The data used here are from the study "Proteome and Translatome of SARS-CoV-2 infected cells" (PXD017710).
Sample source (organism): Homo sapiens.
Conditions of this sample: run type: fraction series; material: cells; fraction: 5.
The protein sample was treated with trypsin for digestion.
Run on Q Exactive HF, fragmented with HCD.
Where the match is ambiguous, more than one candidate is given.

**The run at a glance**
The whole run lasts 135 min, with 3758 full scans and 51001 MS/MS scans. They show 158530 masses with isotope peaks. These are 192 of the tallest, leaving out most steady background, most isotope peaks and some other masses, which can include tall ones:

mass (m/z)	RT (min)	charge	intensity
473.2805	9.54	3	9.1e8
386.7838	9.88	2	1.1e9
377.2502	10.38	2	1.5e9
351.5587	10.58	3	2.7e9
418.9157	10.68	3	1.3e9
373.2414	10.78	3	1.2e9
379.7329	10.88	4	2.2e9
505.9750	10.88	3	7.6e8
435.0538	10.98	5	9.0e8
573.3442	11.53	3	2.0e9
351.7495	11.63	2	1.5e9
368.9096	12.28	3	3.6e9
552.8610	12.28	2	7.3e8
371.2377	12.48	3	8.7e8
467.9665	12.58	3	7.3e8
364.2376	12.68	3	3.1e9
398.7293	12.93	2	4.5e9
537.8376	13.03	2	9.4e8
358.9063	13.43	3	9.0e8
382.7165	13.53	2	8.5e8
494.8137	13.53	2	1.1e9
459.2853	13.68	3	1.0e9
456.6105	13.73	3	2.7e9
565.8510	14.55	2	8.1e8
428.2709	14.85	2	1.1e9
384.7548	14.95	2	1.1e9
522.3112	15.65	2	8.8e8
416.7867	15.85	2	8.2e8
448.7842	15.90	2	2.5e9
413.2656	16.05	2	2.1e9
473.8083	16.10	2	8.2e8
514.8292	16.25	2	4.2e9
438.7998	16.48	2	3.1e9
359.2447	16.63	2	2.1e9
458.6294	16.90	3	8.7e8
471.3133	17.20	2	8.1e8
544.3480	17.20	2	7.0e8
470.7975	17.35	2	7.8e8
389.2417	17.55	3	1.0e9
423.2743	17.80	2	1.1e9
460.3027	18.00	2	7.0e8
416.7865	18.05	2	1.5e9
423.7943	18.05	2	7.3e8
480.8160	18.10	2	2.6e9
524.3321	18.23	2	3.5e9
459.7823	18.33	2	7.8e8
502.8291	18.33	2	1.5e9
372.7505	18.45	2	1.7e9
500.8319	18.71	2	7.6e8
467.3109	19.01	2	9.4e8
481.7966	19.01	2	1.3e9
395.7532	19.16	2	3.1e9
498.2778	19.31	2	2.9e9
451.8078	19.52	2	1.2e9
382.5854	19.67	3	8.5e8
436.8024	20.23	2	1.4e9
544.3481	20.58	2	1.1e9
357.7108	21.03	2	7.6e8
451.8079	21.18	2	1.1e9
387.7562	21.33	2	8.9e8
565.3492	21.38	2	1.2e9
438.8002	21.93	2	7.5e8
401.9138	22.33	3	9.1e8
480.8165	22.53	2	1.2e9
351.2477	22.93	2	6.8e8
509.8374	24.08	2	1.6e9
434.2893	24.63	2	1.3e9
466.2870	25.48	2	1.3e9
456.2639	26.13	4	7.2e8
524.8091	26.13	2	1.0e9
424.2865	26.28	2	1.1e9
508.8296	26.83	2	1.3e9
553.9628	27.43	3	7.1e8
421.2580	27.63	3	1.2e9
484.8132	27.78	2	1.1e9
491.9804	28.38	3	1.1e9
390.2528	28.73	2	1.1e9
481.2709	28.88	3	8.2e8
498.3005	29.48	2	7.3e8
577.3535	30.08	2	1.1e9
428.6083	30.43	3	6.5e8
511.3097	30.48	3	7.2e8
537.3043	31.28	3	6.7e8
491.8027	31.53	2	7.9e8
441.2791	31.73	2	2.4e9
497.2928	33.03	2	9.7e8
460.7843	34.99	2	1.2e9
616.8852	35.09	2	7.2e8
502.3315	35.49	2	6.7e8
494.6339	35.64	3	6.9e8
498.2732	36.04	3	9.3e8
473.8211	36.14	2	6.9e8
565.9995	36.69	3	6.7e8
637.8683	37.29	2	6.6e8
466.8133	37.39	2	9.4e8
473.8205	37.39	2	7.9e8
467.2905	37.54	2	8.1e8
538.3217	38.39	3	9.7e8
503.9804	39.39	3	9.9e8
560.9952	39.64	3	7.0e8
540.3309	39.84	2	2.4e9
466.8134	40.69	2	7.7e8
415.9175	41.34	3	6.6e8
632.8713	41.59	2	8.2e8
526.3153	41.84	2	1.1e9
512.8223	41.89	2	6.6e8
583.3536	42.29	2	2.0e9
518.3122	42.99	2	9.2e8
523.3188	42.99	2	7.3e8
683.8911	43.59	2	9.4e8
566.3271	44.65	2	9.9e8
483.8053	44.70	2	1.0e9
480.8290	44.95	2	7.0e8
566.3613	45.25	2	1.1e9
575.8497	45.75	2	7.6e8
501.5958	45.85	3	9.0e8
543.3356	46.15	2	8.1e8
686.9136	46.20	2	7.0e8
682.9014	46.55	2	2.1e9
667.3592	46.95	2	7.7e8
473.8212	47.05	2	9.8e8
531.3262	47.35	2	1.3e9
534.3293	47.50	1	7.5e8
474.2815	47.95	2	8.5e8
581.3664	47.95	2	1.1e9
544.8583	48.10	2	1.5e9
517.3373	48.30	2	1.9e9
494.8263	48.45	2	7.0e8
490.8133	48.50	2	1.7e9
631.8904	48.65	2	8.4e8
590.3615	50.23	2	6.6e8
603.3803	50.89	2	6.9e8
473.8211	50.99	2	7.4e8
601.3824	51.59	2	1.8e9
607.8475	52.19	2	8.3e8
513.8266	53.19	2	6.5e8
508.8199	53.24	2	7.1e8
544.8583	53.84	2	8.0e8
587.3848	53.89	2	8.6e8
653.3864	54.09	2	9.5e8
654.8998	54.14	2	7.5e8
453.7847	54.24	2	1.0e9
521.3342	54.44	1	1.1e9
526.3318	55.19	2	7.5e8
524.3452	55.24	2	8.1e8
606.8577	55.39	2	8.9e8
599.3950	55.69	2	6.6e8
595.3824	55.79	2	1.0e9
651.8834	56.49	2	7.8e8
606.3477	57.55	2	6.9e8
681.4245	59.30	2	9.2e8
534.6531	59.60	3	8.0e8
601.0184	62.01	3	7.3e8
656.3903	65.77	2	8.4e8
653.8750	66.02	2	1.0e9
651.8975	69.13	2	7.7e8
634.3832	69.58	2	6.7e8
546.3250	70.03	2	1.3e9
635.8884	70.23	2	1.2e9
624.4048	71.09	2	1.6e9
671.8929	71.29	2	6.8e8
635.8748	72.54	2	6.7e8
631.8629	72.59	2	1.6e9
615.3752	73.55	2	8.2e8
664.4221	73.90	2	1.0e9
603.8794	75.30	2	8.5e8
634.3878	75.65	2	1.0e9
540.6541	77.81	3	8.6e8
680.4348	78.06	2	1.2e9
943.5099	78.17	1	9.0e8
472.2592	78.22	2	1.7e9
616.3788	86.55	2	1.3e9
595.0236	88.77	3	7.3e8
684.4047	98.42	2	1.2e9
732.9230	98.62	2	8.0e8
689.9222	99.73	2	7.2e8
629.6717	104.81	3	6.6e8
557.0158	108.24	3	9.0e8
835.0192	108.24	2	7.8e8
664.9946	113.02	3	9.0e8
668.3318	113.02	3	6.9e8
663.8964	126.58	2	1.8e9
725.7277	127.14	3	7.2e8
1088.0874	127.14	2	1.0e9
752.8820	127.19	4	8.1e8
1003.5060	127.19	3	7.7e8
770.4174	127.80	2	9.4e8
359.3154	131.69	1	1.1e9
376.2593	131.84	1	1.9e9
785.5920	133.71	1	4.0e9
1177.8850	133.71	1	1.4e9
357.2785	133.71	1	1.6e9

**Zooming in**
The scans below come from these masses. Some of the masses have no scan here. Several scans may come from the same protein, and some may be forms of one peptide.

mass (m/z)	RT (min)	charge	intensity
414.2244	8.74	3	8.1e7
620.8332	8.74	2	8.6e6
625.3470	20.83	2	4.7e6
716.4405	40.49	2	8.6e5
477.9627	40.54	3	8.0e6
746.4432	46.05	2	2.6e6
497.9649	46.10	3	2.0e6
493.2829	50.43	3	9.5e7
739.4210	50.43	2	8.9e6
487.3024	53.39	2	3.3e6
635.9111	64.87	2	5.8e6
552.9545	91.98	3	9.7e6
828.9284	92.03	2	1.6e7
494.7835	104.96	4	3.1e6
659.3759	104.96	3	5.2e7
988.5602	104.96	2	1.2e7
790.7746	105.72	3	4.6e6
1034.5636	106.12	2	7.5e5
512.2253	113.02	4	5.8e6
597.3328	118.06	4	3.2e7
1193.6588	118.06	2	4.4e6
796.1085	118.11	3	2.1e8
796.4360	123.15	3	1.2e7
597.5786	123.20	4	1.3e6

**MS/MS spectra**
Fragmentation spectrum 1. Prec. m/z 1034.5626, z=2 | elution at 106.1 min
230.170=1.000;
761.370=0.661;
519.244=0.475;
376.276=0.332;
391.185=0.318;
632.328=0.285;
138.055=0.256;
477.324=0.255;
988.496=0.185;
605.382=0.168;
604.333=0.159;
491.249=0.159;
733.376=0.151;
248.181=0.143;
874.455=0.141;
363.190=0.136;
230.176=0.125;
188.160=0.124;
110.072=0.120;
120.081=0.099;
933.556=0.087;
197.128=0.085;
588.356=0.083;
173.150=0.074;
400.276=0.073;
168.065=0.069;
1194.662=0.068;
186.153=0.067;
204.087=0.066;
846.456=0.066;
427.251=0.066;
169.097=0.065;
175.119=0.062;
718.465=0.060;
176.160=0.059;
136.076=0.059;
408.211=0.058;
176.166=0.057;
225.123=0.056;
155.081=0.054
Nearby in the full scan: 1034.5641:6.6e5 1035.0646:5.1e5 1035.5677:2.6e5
Rank 1: [+229.1629]-C[+57.0215]Q[+0.9840]LEINFNTLQTK[+229.1629], near certain
Fragment matches: 120.081 imm(F) | 230.170 tag ion | 376.276 y1 | 477.324 y2 | 491.249 a2 | 519.244 b2 | 588.356 y3-NH3 | 604.333 a3 | 605.382 y3 | 632.328 b3 | 718.465 y4 | 733.376 a4 | 761.370 b4 | 846.456 a5 | 874.455 b5 | 933.556 y6 | 988.496 b6 | 1194.662 y8

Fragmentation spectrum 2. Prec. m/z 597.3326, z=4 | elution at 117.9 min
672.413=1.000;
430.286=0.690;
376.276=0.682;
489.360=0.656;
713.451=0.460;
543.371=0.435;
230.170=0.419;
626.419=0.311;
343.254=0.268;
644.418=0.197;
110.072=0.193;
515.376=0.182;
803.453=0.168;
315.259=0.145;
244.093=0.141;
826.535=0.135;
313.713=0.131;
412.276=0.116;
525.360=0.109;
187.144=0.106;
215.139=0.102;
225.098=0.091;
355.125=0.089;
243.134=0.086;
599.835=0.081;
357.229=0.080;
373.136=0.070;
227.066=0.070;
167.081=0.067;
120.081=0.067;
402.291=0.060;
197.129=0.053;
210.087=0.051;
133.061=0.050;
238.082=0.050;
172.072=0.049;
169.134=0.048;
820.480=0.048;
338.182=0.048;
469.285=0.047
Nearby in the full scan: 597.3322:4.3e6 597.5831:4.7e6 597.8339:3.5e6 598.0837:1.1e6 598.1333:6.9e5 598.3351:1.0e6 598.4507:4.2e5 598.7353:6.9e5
Rank 1: [+229.1629]-ISIEMNGTLEDQLSHLK[+229.1629], near certain
Fragment matches: 110.072 imm(H) | 172.072 int. NG | 187.144 int. TL-CO | 197.129 int. TL-H2O | 215.139 int. TL | 225.098 int. SH | 230.170 tag ion | 243.134 int. IE | 244.093 int. DQ | 313.713 y3^2 | 315.259 a1 | 338.182 int. LSH | 343.254 b1 | 355.125 int. EDQ-H2O | 357.229 y4^2 | 373.136 int. EDQ | 376.276 y1 | 402.291 a2 | 412.276 b2-H2O | 430.286 b2 | 469.285 y6-NH3^2 | 489.360 y2 | 515.376 a3 | 525.360 b3-H2O | 543.371 b3 | 599.835 y8^2 | 626.419 y3 | 644.418 a4 | 672.413 b4 | 713.451 y4 | 803.453 b5 | 826.535 y5

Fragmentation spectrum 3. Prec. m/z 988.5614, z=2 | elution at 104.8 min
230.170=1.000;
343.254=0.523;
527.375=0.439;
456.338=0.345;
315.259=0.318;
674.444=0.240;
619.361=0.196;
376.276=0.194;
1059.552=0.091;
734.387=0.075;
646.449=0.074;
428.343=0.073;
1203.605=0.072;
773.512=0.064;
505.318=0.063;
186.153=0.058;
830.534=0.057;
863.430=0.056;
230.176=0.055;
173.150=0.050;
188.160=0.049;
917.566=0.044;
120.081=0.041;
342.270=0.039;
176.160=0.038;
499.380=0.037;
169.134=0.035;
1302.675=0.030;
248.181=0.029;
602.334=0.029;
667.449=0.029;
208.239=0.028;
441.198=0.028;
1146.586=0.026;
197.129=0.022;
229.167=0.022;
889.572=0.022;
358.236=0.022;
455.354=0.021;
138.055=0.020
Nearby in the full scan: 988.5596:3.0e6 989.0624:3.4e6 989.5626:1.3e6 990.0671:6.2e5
Rank 1: [+229.1629]-IIAFVGSPVEDNEK[+229.1629], near certain
Fragment matches: 120.081 imm(F) | 169.134 int. PV-CO | 197.129 int. PV | 230.170 tag ion | 315.259 a1 | 343.254 b1 | 376.276 y1 | 428.343 a2 | 441.198 int. PVED | 456.338 b2 | 499.380 a3 | 505.318 y2 | 527.375 b3 | 602.334 y3-NH3 | 619.361 y3 | 646.449 a4 | 674.444 b4 | 734.387 y4 | 773.512 b5 | 830.534 b6 | 863.430 y5 | 889.572 a7 | 917.566 b7 | 1059.552 y7 | 1146.586 y8 | 1203.605 y9 | 1302.675 y10

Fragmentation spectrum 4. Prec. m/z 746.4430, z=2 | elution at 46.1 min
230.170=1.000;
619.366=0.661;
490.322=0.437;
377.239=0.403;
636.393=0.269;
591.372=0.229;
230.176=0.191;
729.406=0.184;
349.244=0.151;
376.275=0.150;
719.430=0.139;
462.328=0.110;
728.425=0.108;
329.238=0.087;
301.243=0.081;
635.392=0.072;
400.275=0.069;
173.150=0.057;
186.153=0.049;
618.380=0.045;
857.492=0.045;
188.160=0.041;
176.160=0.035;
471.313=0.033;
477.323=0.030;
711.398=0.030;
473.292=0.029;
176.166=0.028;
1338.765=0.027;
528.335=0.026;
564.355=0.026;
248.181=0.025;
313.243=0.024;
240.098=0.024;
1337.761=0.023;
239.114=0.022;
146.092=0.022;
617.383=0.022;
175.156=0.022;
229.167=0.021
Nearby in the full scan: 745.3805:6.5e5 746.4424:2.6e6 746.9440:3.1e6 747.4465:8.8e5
Rank 1: [+229.1629]-VAAGTLDASTK[+229.1629], very likely
Fragment matches: 230.170 tag ion | 301.243 a1 | 329.238 b1 | 376.275 y1 | 400.275 b2 | 471.313 b3 | 477.323 y2 | 528.335 b4 | 564.355 y3 | 617.383 y4-H2O | 635.392 y4 | 857.492 b7

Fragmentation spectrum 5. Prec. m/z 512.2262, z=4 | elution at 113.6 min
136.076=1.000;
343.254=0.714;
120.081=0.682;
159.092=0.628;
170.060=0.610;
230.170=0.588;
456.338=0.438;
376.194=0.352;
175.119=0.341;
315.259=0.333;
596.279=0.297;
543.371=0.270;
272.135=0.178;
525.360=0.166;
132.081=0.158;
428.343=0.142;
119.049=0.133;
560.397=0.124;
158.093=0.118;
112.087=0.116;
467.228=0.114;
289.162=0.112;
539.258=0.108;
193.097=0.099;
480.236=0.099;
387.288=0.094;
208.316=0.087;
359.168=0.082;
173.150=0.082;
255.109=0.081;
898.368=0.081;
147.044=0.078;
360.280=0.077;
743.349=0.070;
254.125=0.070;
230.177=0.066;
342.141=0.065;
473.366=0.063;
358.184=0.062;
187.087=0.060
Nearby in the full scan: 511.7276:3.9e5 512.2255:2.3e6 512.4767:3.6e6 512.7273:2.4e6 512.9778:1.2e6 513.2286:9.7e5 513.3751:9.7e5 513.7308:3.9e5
Rank 1: unassigned

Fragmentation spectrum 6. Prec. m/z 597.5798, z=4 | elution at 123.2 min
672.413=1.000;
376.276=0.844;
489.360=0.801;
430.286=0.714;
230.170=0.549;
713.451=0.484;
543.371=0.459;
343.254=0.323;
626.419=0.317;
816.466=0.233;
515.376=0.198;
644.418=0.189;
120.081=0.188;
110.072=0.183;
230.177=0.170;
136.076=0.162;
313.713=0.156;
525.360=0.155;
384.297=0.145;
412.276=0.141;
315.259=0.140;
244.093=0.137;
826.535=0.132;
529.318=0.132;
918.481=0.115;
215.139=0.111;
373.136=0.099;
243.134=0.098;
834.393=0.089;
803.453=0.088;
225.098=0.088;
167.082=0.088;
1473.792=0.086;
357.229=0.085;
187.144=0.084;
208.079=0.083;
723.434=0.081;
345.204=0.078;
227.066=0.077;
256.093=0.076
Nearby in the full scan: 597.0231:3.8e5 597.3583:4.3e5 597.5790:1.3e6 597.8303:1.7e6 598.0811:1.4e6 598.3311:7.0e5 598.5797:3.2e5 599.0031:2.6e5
Compared with scan 2, this peptide measures about 0.99 Da heavier. Recurring here: that scan's b5, y1, y2, y3, y3^2, y4, y4^2 and y5.
Rank 1: [+229.1629]-ISIEMN[+0.9840]GTLEDQLSHLK[+229.1629], near certain
Fragment matches: 110.072 imm(H) | 187.144 int. TL-CO | 215.139 int. TL | 225.098 int. SH | 230.170 tag ion | 243.134 int. IE | 244.093 int. DQ | 313.713 y3^2 | 315.259 a1 | 343.254 b1 | 357.229 y4^2 | 373.136 int. EDQ | 376.276 y1 | 412.276 b2-H2O | 430.286 b2 | 489.360 y2 | 515.376 a3 | 525.360 b3-H2O | 543.371 b3 | 626.419 y3 | 644.418 a4 | 672.413 b4 | 713.451 y4 | 803.453 b5 | 826.535 y5 | 918.481 b6

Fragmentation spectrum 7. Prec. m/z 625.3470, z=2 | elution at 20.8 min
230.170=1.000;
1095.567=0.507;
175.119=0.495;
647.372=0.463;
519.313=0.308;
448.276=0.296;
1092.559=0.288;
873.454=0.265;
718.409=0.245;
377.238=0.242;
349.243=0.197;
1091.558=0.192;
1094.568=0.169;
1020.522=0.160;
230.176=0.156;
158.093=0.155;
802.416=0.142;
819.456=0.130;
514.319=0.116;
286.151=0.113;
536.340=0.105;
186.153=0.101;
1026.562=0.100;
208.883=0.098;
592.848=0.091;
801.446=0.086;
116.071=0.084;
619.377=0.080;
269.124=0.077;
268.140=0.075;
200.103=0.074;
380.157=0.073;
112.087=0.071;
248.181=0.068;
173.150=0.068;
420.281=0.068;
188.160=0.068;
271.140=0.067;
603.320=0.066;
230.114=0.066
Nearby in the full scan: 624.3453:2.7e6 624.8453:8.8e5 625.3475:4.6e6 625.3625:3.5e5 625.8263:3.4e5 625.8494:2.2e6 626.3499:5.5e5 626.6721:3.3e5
Rank 1: [+229.1629]-FAAQATQQR, near certain
Fragment matches: 112.087 imm(R-NH3) | 158.093 y1-NH3 | 175.119 y1 | 200.103 int. AQ | 230.114 int. TQ | 230.170 tag ion | 271.140 int. AAQ | 286.151 y2-NH3 | 349.243 a1 | 377.238 b1 | 420.281 a2 | 448.276 b2 | 519.313 b3 | 603.320 y5 | 619.377 a4 | 647.372 b4 | 718.409 b5 | 801.446 b6-H2O | 802.416 y7 | 819.456 b6 | 873.454 y8

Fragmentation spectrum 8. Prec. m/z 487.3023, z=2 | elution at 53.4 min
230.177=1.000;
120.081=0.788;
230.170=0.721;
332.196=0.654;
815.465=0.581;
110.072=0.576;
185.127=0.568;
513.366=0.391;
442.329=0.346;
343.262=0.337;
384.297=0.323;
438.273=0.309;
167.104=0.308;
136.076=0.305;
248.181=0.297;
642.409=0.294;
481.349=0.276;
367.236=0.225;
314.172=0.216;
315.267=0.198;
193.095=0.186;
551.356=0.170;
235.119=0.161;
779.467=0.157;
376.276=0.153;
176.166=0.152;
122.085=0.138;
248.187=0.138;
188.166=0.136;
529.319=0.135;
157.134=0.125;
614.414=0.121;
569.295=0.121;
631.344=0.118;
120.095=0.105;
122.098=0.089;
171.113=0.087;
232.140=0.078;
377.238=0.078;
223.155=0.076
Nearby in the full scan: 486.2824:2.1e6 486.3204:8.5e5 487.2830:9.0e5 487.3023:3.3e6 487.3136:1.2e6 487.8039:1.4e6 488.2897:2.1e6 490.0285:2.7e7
Rank 1: unknown

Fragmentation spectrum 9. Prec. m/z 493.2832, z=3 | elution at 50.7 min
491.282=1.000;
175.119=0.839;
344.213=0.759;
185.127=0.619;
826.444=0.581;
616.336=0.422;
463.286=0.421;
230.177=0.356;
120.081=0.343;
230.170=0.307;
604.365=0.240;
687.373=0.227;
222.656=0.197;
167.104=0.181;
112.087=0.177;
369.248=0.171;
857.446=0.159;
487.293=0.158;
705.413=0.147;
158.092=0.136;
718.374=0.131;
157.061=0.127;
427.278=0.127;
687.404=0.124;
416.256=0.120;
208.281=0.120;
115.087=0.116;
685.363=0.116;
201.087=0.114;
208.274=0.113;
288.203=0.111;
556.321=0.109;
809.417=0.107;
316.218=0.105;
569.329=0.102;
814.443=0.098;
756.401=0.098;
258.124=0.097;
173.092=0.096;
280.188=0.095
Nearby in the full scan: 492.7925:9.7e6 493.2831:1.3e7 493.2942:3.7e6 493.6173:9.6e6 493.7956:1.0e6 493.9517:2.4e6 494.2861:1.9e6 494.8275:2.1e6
Rank 1: [+229.1629]-NFITAEELRR, near certain
Fragment matches: 112.087 imm(R-NH3) | 120.081 imm(F) | 158.092 y1-NH3 | 173.092 int. TA | 175.119 y1 | 201.087 int. AE | 222.656 y3^2 | 230.170 tag ion | 316.218 a1 | 344.213 b1 | 427.278 y3-NH3 | 463.286 a2 | 491.282 b2 | 556.321 y4-NH3 | 604.365 b3 | 685.363 y5-NH3 | 687.404 b4-H2O | 705.413 b4 | 756.401 y6-NH3 | 857.446 y7-NH3

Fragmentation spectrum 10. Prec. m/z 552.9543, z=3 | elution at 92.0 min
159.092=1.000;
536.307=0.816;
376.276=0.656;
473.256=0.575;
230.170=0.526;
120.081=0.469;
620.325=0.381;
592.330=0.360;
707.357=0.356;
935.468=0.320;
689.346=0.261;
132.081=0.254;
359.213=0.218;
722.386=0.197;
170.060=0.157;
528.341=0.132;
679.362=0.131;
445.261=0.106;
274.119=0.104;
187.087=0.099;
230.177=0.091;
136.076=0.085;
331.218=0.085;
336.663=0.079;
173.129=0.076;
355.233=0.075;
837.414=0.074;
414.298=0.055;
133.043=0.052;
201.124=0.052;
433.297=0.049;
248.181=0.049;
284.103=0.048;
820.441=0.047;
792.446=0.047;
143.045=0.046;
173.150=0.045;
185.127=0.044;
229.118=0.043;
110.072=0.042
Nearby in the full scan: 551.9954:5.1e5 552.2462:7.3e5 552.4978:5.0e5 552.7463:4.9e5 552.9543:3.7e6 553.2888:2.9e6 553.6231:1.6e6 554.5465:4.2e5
Rank 1: [+229.1629]-ENFSLDWC[+57.0215]K[+229.1629], near certain
Fragment matches: 120.081 imm(F) | 133.043 imm(C(cam)) | 159.092 imm(W) | 173.129 int. SL-CO | 201.124 int. SL | 229.118 int. LD | 230.170 tag ion | 331.218 a1 | 359.213 b1 | 376.276 y1 | 445.261 a2 | 473.256 b2 | 536.307 y2 | 592.330 a3 | 620.325 b3 | 679.362 a4 | 689.346 b4-H2O | 707.357 b4 | 722.386 y3 | 792.446 a5 | 820.441 b5 | 837.414 y4 | 935.468 b6

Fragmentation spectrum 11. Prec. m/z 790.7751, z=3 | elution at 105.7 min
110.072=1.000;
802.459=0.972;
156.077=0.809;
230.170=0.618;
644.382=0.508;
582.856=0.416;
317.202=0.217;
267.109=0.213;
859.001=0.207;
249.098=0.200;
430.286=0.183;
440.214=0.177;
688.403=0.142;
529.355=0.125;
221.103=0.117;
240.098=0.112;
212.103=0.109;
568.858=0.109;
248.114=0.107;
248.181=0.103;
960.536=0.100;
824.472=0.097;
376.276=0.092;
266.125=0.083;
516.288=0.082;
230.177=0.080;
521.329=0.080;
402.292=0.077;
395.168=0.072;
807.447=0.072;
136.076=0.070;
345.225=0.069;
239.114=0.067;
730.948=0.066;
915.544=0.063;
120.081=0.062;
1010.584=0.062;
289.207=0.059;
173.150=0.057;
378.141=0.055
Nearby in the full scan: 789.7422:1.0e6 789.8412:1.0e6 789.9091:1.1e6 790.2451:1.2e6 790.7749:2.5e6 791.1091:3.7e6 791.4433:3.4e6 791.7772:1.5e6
Rank 1: [+229.1629]-SIVDYK[+229.1629]PNLDLLEQQH, near certain
Fragment matches: 110.072 imm(H) | 136.076 imm(Y) | 156.077 y1 | 212.103 int. PN | 230.170 tag ion | 266.125 y2-H2O | 267.109 y2-NH3 | 289.207 a1 | 317.202 b1 | 395.168 y3-NH3 | 402.292 a2 | 430.286 b2 | 440.214 int. PNLD | 521.329 int. YK[+229.1629] | 529.355 b3 | 582.856 b6^2 | 644.382 b4 | 688.403 b8^2 | 802.459 b10^2 | 807.447 b5 | 859.001 b11^2 | 915.544 b12^2

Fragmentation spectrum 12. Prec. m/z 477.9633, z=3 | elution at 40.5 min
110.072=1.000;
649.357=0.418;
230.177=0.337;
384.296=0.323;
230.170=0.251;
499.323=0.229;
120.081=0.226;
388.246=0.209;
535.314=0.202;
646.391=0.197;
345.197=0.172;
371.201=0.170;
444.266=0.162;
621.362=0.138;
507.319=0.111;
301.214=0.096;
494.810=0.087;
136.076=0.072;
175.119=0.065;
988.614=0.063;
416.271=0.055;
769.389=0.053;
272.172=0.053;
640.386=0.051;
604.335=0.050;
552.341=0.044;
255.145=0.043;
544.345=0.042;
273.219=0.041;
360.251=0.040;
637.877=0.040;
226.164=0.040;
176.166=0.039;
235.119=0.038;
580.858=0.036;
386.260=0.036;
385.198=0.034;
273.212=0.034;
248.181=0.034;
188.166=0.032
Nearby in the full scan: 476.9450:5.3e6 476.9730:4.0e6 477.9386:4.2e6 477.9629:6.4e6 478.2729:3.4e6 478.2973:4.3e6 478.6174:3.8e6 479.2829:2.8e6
Rank 1: [+229.1629]-DVPVYK[+229.1629]PR, near certain
Fragment matches: 136.076 imm(Y) | 175.119 y1 | 230.170 tag ion | 255.145 y2-NH3 | 272.172 y2 | 345.197 b1 | 416.271 a2 | 444.266 b2 | 494.810 y6^2 | 544.345 y7^2 | 580.858 b6^2 | 640.386 b4 | 988.614 y6

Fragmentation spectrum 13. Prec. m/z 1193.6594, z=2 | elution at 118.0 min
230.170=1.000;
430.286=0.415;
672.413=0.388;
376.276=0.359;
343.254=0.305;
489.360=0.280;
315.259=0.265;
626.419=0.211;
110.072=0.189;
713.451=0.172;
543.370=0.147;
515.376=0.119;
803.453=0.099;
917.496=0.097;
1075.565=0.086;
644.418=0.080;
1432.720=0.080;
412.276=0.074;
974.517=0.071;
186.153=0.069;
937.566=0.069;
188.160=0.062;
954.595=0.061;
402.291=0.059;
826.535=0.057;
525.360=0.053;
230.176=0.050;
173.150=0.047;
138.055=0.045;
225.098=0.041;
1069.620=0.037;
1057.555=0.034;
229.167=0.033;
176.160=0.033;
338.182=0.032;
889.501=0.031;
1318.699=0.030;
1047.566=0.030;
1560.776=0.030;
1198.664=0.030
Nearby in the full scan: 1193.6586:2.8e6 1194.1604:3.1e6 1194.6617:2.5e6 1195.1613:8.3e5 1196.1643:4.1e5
The same neutral mass as scan 2, in a different charge state and at about the same time. The peaks in common include scan 2's b3, b4, b5, y1, y2, y3, y4 and y5.
Rank 1: [+229.1629]-ISIEMNGTLEDQLSHLK[+229.1629], near certain
Fragment matches: 110.072 imm(H) | 225.098 int. SH | 230.170 tag ion | 315.259 a1 | 338.182 int. LSH | 343.254 b1 | 376.276 y1 | 402.291 a2 | 412.276 b2-H2O | 430.286 b2 | 489.360 y2 | 515.376 a3 | 525.360 b3-H2O | 543.370 b3 | 626.419 y3 | 644.418 a4 | 672.413 b4 | 713.451 y4 | 803.453 b5 | 826.535 y5 | 889.501 a6 | 917.496 b6 | 937.566 y6-NH3 | 954.595 y6 | 974.517 b7 | 1047.566 a8 | 1057.555 b8-H2O | 1069.620 y7 | 1075.565 b8 | 1198.664 y8 | 1432.720 b11 | 1560.776 b12

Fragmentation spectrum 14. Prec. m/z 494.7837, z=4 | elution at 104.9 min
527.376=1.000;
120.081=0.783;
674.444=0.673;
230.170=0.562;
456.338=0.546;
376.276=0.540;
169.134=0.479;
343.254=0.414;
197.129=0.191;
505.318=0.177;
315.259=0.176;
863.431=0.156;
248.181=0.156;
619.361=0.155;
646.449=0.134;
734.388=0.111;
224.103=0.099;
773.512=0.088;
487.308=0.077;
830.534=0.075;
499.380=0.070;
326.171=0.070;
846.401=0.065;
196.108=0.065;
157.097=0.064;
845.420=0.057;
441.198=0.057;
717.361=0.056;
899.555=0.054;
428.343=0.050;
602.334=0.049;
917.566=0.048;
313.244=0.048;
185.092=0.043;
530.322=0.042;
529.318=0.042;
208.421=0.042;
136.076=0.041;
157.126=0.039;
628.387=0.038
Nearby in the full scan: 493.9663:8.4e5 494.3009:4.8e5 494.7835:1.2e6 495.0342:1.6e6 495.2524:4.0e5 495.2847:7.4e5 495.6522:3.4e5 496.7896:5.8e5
The same neutral mass as scan 3, at another charge and at about the same time. Shared peaks include scan 3's b5, b6, b7, y1, y2, y3, y4 and y5.
Rank 1: [+229.1629]-IIAFVGSPVEDNEK[+229.1629], near certain
Fragment matches: 120.081 imm(F) | 157.097 int. VG | 169.134 int. PV-CO | 185.092 int. SP | 197.129 int. PV | 230.170 tag ion | 315.259 a1 | 326.171 int. PVE | 343.254 b1 | 376.276 y1 | 428.343 a2 | 441.198 int. PVED | 456.338 b2 | 487.308 y2-H2O | 499.380 a3 | 505.318 y2 | 527.376 b3 | 602.334 y3-NH3 | 619.361 y3 | 646.449 a4 | 674.444 b4 | 717.361 y4-NH3 | 734.388 y4 | 773.512 b5 | 830.534 b6 | 845.420 y5-H2O | 846.401 y5-NH3 | 863.431 y5 | 899.555 b7-H2O | 917.566 b7

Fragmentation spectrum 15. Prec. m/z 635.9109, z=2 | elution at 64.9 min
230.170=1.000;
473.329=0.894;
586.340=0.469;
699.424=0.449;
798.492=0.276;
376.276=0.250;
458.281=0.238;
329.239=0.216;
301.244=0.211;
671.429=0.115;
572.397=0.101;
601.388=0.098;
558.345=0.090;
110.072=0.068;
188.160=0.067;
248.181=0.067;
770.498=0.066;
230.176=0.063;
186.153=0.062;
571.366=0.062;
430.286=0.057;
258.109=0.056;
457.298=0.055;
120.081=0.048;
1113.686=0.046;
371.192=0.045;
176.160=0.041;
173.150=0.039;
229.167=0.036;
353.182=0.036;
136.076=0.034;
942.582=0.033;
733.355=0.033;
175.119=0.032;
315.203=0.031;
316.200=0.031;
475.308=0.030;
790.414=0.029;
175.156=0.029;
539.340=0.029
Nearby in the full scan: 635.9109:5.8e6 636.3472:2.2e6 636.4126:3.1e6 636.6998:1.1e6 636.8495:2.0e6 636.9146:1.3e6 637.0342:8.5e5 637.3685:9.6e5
Rank 1: [+229.1629]-VQ[+0.9840]QLVPK[+229.1629], likely or [+229.1629]-VQQ[+0.9840]LVPK[+229.1629], long shot
Fragment matches, taking the likeliest candidate: 230.170 tag ion | 258.109 int. Q[+0.9840]Q | 301.244 a1 | 329.239 b1 | 371.192 int. Q[+0.9840]QL | 376.276 y1 | 430.286 a2 | 458.281 b2 | 473.329 y2 | 558.345 a3 | 572.397 y3 | 586.340 b3 | 671.429 a4 | 699.424 b4 | 770.498 a5 | 798.492 b5 | 942.582 y6

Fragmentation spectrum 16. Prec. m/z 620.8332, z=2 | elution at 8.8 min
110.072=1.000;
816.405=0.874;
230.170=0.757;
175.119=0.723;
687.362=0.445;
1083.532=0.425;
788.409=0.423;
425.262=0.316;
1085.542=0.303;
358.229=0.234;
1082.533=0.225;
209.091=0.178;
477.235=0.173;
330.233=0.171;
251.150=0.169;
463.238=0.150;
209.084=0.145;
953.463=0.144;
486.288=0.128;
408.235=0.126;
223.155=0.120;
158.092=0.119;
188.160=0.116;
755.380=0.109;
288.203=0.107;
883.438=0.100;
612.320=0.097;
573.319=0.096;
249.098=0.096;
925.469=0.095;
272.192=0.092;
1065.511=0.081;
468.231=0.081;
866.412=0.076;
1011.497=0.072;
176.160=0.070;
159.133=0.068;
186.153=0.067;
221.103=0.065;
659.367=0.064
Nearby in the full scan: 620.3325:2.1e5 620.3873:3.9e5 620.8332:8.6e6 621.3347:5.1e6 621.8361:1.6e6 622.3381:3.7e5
Rank 1: [+229.1629]-QQSNEHLR, near certain
Fragment matches: 110.072 imm(H) | 158.092 y1-NH3 | 175.119 y1 | 223.155 int. HL-CO | 230.170 tag ion | 251.150 int. HL | 288.203 y2 | 330.233 a1 | 358.229 b1 | 408.235 y3-NH3 | 425.262 y3 | 468.231 b6-H2O^2 | 477.235 b6^2 | 486.288 b2 | 573.319 b3 | 612.320 p-NH3^2 | 659.367 a4 | 687.362 b4 | 755.380 y6 | 788.409 a5 | 816.405 b5 | 866.412 y7-NH3 | 883.438 y7 | 925.469 a6 | 953.463 b6

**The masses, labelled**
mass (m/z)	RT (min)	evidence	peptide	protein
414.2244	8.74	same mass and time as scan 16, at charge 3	[+229.1629]-QQSNEHLR	ACTN4
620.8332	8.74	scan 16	[+229.1629]-QQSNEHLR	ACTN4
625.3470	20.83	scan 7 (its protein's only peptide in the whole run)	[+229.1629]-FAAQATQQR	CPNE2 (rests on one peptide)
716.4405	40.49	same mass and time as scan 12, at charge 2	[+229.1629]-DVPVYK[+229.1629]PR	CHDH
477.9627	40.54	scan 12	[+229.1629]-DVPVYK[+229.1629]PR	CHDH
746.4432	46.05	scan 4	[+229.1629]-VAAGTLDASTK[+229.1629]	NCAPH
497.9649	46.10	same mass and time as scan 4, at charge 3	[+229.1629]-VAAGTLDASTK[+229.1629]	NCAPH
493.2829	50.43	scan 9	[+229.1629]-NFITAEELRR	ACTN4
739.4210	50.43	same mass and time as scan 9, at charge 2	[+229.1629]-NFITAEELRR	ACTN4
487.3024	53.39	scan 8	unknown	-
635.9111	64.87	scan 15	[+229.1629]-VQ[+0.9840]QLVPK[+229.1629] (site uncertain)	ACTN4
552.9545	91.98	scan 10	[+229.1629]-ENFSLDWC[+57.0215]K[+229.1629]	DTYMK
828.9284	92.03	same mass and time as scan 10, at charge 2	[+229.1629]-ENFSLDWC[+57.0215]K[+229.1629]	DTYMK
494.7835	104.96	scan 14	[+229.1629]-IIAFVGSPVEDNEK[+229.1629]	PSMD4
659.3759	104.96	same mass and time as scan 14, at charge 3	[+229.1629]-IIAFVGSPVEDNEK[+229.1629]	PSMD4
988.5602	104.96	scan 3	[+229.1629]-IIAFVGSPVEDNEK[+229.1629]	PSMD4
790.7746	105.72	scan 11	[+229.1629]-SIVDYK[+229.1629]PNLDLLEQQH	ACTN4
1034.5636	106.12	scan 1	[+229.1629]-C[+57.0215]Q[+0.9840]LEINFNTLQTK[+229.1629]	ACTN4 (or a close relative)
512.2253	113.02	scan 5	unknown	-
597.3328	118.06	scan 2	[+229.1629]-ISIEMNGTLEDQLSHLK[+229.1629]	ACTN4
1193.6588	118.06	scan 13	[+229.1629]-ISIEMNGTLEDQLSHLK[+229.1629]	ACTN4
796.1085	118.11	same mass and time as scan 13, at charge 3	[+229.1629]-ISIEMNGTLEDQLSHLK[+229.1629]	ACTN4
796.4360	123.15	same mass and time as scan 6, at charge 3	[+229.1629]-ISIEMN[+0.9840]GTLEDQLSHLK[+229.1629]	ACTN4
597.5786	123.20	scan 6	[+229.1629]-ISIEMN[+0.9840]GTLEDQLSHLK[+229.1629]	ACTN4

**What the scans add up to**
- Scans 1, 2, 6, 9, 11, 13, 15 and 16: 6 peptides of Alpha-actinin-4 (ACTN4, O43707). These scans cover residues 351-363, 626-632, 644-651, 675-691, 696-711 and 860-869 of its 911 residues. 1 of the peptides could also come from a close relative.